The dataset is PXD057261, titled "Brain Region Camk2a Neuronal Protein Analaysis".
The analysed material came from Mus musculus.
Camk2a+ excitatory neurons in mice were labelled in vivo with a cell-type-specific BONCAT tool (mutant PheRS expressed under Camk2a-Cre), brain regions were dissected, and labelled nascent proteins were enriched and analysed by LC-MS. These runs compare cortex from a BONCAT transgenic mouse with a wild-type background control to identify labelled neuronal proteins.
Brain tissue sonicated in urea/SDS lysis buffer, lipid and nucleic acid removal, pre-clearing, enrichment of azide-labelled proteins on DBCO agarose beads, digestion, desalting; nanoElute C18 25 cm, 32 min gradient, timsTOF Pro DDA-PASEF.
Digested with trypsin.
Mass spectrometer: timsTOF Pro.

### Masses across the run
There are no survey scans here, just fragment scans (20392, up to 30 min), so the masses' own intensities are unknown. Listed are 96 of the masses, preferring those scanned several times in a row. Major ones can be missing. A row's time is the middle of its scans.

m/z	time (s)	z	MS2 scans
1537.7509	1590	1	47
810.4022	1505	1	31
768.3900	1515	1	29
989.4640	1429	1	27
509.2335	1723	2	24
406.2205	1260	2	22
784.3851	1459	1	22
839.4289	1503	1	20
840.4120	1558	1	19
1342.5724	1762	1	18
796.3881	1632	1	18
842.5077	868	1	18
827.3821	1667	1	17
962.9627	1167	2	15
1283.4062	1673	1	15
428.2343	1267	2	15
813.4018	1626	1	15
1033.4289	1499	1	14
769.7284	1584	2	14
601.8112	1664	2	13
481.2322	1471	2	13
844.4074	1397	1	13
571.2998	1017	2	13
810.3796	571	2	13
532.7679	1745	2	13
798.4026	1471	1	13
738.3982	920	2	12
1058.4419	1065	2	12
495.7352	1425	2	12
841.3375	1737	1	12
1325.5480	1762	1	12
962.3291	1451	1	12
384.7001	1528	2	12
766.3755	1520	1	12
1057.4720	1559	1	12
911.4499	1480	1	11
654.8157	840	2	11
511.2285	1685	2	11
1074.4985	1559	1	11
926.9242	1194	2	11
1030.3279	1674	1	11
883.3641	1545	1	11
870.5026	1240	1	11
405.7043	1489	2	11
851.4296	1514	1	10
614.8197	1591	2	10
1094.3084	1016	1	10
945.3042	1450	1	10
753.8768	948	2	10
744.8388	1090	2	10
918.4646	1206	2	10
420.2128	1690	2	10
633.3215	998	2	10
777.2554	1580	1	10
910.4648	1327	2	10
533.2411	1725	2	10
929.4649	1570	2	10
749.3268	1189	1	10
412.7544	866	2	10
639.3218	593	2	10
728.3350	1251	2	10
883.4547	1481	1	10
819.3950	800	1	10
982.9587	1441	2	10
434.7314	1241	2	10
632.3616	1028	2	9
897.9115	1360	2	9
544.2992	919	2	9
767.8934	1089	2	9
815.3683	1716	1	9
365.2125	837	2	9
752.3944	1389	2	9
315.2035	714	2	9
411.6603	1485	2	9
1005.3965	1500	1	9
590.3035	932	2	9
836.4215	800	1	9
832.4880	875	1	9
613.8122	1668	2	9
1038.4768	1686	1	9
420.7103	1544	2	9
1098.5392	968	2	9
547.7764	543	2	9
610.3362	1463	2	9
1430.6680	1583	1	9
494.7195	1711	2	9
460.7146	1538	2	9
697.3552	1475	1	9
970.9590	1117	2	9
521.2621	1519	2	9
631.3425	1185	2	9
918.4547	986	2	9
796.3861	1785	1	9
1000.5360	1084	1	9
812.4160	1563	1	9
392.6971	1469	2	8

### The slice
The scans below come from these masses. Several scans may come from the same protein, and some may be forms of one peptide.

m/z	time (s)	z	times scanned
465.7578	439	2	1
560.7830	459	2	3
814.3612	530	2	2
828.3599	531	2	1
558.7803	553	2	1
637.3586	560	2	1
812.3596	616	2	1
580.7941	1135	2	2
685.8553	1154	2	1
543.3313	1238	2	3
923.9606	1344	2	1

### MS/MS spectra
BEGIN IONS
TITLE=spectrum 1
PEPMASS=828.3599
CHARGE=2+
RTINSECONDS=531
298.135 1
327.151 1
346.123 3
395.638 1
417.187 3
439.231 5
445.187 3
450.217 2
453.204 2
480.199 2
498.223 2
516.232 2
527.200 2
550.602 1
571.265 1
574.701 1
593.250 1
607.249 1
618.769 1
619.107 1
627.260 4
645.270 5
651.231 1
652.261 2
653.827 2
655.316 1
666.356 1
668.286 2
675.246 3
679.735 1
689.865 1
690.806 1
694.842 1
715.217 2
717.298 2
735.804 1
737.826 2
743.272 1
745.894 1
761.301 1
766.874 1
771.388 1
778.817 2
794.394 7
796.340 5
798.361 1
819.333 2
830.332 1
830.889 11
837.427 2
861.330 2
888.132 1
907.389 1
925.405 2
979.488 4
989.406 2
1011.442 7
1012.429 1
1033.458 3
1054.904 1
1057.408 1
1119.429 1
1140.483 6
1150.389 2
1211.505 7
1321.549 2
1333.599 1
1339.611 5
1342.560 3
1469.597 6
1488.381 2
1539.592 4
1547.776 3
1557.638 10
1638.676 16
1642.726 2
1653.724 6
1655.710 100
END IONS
Fragment assignments: y10 at 1211.505; y8 at 1011.442; y9 at 1140.483; y12 at 1469.597; b6 at 645.270; y6 at 796.340; b6-18 at 627.260; y13-17 at 1539.592; b4 at 445.187; y5 at 668.286; y13^2+ at 778.817; b5-18 at 498.223; y4 at 450.217; b5 at 516.232; b3-18 at 298.135; y7-17 at 907.389
Top hit: VSEEAESQQW(diox)DTSK (confidence 90%)

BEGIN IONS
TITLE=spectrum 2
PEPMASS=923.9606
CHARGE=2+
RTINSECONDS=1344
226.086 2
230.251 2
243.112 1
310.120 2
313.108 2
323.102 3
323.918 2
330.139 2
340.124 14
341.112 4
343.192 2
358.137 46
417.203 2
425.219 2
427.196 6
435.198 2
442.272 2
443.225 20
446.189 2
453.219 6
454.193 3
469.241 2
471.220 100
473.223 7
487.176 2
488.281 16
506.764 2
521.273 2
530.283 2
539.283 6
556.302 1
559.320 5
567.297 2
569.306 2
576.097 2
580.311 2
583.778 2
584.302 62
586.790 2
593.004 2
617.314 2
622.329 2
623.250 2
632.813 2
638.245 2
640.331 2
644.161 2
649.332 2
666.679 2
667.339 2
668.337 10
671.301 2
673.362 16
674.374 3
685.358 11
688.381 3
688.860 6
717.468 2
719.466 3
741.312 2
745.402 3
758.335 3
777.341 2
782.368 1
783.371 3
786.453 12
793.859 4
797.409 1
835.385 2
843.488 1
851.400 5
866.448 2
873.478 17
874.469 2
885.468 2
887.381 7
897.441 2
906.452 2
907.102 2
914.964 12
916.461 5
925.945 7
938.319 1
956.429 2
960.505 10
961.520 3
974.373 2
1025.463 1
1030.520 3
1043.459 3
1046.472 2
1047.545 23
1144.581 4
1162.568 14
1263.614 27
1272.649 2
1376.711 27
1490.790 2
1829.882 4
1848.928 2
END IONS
Fragment assignments: b4 at 471.220; b5 at 584.302; b3 at 358.137; y12 at 1263.614; y13 at 1376.711; y10 at 1047.545; a4 at 443.225; y8 at 873.478; y4 at 488.281; y6 at 673.362; y11 at 1162.568; b3-18 at 340.124; y7 at 786.453; precursor-18^2+ at 914.964; b6 at 685.358; y9 at 960.505; b6-17 at 668.337; y13^2+ at 688.860; y5 at 559.320; b3-17 at 341.112; y11-18 at 1144.581; b4-17 at 454.193; y14^2+ at 745.402; y10-17 at 1030.520; b10-18 at 1043.459; a3 at 330.139; y16^2+ at 866.448; b6-18 at 667.339; b9-18 at 956.429; b2-18 at 226.086; b7-18 at 782.368
Top hit: (fo)-SQNIITDSSSLNAEAIR (confidence 90%)

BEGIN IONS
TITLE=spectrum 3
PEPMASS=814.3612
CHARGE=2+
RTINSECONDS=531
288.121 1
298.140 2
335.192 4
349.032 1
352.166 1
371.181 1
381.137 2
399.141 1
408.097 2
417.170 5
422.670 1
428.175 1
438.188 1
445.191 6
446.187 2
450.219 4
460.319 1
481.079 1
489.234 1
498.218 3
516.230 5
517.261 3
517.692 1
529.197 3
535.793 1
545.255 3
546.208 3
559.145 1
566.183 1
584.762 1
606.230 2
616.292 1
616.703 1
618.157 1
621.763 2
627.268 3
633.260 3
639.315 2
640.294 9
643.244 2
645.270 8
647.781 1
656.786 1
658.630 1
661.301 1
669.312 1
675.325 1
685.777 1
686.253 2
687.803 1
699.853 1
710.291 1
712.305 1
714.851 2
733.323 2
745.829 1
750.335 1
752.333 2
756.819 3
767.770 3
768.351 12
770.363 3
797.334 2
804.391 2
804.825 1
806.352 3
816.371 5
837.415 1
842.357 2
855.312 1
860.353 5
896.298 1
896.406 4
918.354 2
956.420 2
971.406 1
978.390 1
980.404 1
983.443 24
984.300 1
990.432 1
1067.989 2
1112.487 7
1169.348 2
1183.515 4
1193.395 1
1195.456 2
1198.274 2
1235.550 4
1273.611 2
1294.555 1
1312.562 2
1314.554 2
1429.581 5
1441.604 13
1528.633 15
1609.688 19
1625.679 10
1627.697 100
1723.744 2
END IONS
Relative to scan 1, the neutral mass is about 28.00 Da lighter. The peaks in common include that scan's b4, b5, b6 and y4. Shifted by that mass: scan 1's y5 to 640.294, y6 to 768.351, y8 to 983.443, y9 to 1112.487, y10 to 1183.515.
Fragment assignments: precursor at 1627.697; y8 at 983.443; y13 at 1528.633; y12 at 1441.604; y6 at 768.351; y5 at 640.294; b6 at 645.270; y9 at 1112.487; b4 at 445.191; b8 at 860.353; b5 at 516.230; y3 at 335.192; y10 at 1183.515; y4 at 450.219; y7 at 896.406; b5-18 at 498.218; b6-18 at 627.268; b8-18 at 842.357; b3-18 at 298.140; y11 at 1312.562; y12-18^2+ at 712.305; y6-18 at 750.335; y11^2+ at 656.786; internal-AES at 288.121; y11-18 at 1294.555; b9-17 at 971.406; y11-18^2+ at 647.781
Top hit: VSEEAESQQW(kyn)DTSK (confidence 90%)

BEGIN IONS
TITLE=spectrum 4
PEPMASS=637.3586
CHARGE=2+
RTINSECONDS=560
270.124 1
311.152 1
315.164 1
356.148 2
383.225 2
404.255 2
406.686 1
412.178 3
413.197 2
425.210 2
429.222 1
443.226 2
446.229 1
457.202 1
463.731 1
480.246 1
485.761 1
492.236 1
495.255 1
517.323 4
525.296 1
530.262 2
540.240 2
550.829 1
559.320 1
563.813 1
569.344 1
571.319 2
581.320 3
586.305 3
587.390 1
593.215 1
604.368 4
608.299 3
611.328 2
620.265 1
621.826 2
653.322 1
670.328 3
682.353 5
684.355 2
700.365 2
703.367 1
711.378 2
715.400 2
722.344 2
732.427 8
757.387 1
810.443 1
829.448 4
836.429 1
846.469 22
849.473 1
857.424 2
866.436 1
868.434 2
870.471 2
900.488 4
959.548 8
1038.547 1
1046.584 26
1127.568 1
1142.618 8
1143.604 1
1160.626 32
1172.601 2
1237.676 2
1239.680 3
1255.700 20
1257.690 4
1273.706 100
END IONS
Fragment assignments: precursor at 1273.706; y10 at 1160.626; y9 at 1046.584; y7 at 846.469; y6 at 732.427; y10-18 at 1142.618; y8 at 959.548; y5 at 604.368; y7-17 at 829.448; y6-17 at 715.400; b8 at 870.471; internal-SLNQ at 443.226; y3 at 404.255; b6-17 at 653.322; b3 at 315.164; b7 at 757.387; y10-17 at 1143.604
Top hit: INSLNQSIKEK (confidence 99%)

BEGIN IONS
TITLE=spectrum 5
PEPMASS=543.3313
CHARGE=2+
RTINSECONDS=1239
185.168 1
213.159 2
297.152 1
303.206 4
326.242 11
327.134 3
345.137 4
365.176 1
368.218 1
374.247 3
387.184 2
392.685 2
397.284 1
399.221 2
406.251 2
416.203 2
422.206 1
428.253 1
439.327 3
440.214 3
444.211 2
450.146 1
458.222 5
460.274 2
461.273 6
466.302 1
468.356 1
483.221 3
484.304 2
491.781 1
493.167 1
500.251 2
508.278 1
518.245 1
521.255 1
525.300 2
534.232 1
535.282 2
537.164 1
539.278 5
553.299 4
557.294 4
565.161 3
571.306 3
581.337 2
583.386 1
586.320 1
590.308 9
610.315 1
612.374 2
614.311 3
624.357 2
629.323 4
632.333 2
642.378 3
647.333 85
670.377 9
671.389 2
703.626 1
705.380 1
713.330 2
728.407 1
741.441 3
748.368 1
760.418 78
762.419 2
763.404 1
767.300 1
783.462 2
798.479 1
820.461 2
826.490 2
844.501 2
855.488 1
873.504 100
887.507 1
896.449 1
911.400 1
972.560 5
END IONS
Fragment assignments: y9 at 873.504; y7 at 647.333; y8 at 760.418; b3 at 326.242; y6 at 590.308; y5 at 461.273; y10 at 972.560; internal-GESA at 345.137; y7-18 at 629.323; y3 at 303.206; b4 at 439.327; y4 at 374.247; internal-LGES at 387.184; b2 at 213.159; b8 at 783.462; y9-18 at 855.488; a2 at 185.168; y9-18^2+ at 428.253
Top hit: LVLLGESAVGK (confidence 99%)

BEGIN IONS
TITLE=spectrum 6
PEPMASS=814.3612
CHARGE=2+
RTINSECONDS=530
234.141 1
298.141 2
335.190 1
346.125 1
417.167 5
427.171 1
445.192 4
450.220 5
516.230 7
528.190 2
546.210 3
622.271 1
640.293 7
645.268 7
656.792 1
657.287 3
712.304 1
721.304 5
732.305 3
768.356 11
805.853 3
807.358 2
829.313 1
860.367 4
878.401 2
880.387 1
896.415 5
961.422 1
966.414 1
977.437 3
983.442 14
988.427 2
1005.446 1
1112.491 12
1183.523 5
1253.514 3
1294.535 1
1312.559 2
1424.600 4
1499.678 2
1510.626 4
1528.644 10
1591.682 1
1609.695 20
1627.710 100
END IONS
The same precursor as scan 3 and at about the same time. Recurring here: scan 3's y6, y7, y8, y9, y10, y11, y11^2+ and y13.
Fragment assignments: precursor at 1627.710; y8 at 983.442; y9 at 1112.491; y6 at 768.356; y13 at 1528.644; y5 at 640.293; b5 at 516.230; b6 at 645.268; y10 at 1183.523; y7 at 896.415; y4 at 450.220; y12^2+ at 721.304; y13-18 at 1510.626; y12-17 at 1424.600; b8 at 860.367; b4 at 445.192; precursor-17^2+ at 805.853; b7 at 732.305; b9 at 988.427; y11 at 1312.559; b3-18 at 298.141; y7-18 at 878.401; y12-18^2+ at 712.304; y5-18 at 622.271; y8-17 at 966.414; internal-SEE at 346.125; y3 at 335.190; y11^2+ at 656.792; y2 at 234.141; y11-18 at 1294.535
Top hit: VSEEAESQQW(kyn)DTSK (confidence 90%)

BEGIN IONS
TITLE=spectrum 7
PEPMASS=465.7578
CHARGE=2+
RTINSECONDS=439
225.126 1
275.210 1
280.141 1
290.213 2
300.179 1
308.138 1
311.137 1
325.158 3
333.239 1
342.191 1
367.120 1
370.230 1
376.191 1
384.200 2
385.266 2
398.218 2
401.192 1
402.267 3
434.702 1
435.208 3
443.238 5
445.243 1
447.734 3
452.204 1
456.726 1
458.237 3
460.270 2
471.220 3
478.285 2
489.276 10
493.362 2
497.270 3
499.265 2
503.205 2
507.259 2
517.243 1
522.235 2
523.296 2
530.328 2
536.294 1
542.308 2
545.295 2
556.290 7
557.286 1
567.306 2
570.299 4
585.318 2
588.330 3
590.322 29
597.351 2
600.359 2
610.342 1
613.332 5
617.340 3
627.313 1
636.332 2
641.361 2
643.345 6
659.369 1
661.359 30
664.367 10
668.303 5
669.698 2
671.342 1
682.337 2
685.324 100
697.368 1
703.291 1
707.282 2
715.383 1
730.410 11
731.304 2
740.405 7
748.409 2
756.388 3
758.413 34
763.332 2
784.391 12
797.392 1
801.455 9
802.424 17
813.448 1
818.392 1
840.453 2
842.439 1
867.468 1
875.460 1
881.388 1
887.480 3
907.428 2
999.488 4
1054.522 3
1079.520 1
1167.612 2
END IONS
Fragment assignments: b6 at 685.324; b7 at 784.391; y7 at 801.455; b6-17 at 668.303; b5 at 570.299; y4 at 460.270; y5-17^2+ at 300.179
Top hit: (ac)-SGQRVDVK (confidence 90%)

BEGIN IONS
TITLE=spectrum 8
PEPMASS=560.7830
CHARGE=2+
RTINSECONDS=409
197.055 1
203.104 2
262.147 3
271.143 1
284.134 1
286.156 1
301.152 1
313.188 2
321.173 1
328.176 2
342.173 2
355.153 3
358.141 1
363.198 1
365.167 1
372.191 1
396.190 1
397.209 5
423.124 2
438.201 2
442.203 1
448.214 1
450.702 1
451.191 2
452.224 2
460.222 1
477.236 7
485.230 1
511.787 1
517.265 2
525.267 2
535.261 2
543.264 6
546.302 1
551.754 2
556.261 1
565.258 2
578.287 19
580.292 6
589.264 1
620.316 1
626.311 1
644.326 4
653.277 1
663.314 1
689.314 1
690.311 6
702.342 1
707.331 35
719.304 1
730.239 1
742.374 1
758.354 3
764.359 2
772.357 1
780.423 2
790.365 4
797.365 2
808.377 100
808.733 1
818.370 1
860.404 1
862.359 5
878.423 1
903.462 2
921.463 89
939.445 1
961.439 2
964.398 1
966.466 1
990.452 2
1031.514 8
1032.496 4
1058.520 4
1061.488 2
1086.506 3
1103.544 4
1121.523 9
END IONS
Fragment assignments: y7 at 808.377; y8 at 921.463; y6 at 707.331; y5 at 578.287; y9-18 at 1031.514; y4 at 477.236; y6-17 at 690.311; b4-17 at 397.209; y9-17 at 1032.496; y7-18 at 790.365; b6 at 644.326; y2 at 262.147; b7 at 758.354; b3 at 313.188; y9^2+ at 525.267; y8-18^2+ at 452.224; y8-18 at 903.462; b6-18 at 626.311; y4-17 at 460.222; y6-18 at 689.314; y3 at 363.198
Top hit: AQITETNTSR (confidence 99%)

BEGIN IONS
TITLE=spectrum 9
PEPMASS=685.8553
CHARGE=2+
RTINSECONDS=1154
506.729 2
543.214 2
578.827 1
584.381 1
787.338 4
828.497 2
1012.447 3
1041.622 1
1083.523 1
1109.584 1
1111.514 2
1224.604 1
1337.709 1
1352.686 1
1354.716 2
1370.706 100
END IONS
Fragment assignments: precursor at 1370.706; b7 at 787.338; b9 at 1012.447; b10 at 1111.514; y7 at 828.497; b9^2+ at 506.729; b5 at 543.214; y9 at 1041.622; a10 at 1083.523; y10^2+ at 578.827; y5 at 584.381; b11 at 1224.604
Top hit: (fo)-ADDGRPFPQVIK (confidence 35%)

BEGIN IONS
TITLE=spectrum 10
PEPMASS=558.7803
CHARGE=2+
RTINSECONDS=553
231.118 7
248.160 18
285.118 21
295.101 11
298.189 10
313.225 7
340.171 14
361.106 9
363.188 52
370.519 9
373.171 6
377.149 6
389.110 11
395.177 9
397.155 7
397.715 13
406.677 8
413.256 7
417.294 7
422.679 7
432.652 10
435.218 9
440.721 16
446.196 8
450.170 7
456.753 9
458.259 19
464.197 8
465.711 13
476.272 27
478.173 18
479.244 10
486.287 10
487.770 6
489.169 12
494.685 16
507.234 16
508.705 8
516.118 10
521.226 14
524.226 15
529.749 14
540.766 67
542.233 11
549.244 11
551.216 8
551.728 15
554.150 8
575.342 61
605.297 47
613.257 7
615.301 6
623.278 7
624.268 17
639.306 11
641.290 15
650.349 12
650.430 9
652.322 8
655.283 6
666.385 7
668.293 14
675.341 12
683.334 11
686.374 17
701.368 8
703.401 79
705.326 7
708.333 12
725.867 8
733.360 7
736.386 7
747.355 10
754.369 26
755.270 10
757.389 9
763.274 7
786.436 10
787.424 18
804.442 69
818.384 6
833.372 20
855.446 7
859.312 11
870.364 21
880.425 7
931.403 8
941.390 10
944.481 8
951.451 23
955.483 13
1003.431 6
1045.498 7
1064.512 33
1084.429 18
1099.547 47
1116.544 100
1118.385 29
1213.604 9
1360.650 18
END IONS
Fragment assignments: y6 at 703.401; y7 at 804.442; y5 at 575.342; y3 at 363.188; y4 at 476.272; b8 at 754.369; y4-18 at 458.259; y7-17 at 787.424; y2 at 248.160; b7-17 at 624.268; y6-17 at 686.374; b7 at 641.290; b4-18 at 295.101; y7-18 at 786.436; b7-18 at 623.278; y8-18 at 855.446
Top hit: ADGS(-h2o)TQVIDTK (confidence 50%); or AD(-h2o)GSTQVIDTK (confidence 40%)
The peaks do not settle the modification site.

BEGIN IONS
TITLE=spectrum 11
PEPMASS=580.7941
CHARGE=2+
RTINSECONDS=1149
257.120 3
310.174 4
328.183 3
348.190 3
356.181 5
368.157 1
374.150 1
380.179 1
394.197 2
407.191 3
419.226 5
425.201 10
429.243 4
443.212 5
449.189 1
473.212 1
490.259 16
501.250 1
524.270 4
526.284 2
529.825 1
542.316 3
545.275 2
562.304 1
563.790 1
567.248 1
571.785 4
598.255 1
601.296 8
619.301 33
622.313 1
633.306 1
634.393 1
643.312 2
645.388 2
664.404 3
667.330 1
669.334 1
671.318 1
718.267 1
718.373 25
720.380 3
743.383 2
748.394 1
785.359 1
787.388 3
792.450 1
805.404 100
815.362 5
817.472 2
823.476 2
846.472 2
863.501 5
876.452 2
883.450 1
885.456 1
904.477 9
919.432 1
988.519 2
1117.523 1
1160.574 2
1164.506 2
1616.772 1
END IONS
Fragment assignments: y9 at 805.404; y7 at 619.301; y8 at 718.373; y6 at 490.259; b4-18 at 425.201; y10 at 904.477; y7-18 at 601.296; y5 at 419.226; b3 at 356.181; b4 at 443.212; precursor-18^2+ at 571.785; b5-18 at 524.270; a3 at 328.183; y4 at 348.190; y9-18 at 787.388; precursor at 1160.574; y9-18^2+ at 394.197; y11-18^2+ at 501.250; b6 at 671.318
Top hit: (fo)-IDVSVEAASGGK (confidence 90%)

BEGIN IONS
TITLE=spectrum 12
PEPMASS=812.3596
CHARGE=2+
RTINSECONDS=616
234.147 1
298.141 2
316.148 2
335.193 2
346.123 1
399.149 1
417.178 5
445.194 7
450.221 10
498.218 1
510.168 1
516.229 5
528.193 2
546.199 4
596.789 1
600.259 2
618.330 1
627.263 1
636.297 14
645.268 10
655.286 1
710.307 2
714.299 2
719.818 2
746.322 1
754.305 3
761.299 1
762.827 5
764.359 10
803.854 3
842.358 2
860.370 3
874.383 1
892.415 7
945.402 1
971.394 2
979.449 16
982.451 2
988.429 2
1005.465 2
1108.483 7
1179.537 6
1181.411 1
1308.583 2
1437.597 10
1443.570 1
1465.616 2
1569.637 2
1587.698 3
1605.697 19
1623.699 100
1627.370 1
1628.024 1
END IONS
Against scan 3, this peptide measures about 4.00 Da lighter. Shared peaks include scan 3's b4, b5, b6, b8, y3 and y4. Moved by the same mass: scan 3's y5 to 636.297, y6 to 764.359, y7 to 892.415, y8 to 979.449, y9 to 1108.483.
Fragment assignments: y8 at 979.449; y5 at 636.297; y4 at 450.221; y6 at 764.359; b6 at 645.268; y12 at 1437.597; b4 at 445.194; y7 at 892.415; y9 at 1108.483; y10 at 1179.537; b5 at 516.229; y13^2+ at 762.827; y13-17^2+ at 754.305; b8 at 860.370; precursor-17^2+ at 803.854; y11 at 1308.583; b3-18 at 298.141; b9-17 at 971.394; b8-18 at 842.358; y3 at 335.193; y12-18^2+ at 710.307; b9 at 988.429; b7-18 at 714.299; b3 at 316.148; y2 at 234.147; b5-18 at 498.218; internal-SEE at 346.123; b6-18 at 627.263
Top hit: VSEEAESQQWDTSK (confidence 99%)

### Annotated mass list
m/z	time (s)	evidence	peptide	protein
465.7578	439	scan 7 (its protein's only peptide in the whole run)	(ac)-SGQRVDVK	Rab24 (rests on one peptide)
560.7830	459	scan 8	AQITETNTSR	Cdkl5
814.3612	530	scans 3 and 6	VSEEAESQQW(kyn)DTSK	Sptbn1
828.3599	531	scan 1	VSEEAESQQW(diox)DTSK	Sptbn1
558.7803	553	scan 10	ADGS(-h2o)TQVIDTK (site uncertain)	Dld
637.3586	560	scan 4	INSLNQSIKEK	Armc10
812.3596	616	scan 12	VSEEAESQQWDTSK	Sptbn1
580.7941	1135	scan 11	(fo)-IDVSVEAASGGK	Dld
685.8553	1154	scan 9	(fo)-ADDGRPFPQVIK (only a guess)	Aldoa, if the peptide is right
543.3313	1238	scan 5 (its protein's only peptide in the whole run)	LVLLGESAVGK	Rab5c (or a close relative) (rests on one peptide)
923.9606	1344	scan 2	(fo)-SQNIITDSSSLNAEAIR	Sptbn1

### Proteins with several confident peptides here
- Scans 1, 2, 3, 6 and 12: 2 peptides of Spectrin beta chain, non-erythrocytic 1 (Sptbn1, Q62261). These scans cover residues 1548-1564 and 2109-2122 of its 2363 residues.
- Scans 10 and 11: 2 peptides of Dihydrolipoyl dehydrogenase, mitochondrial (Dld, O08749). These scans cover residues 167-177 and 289-300 of its 509 residues.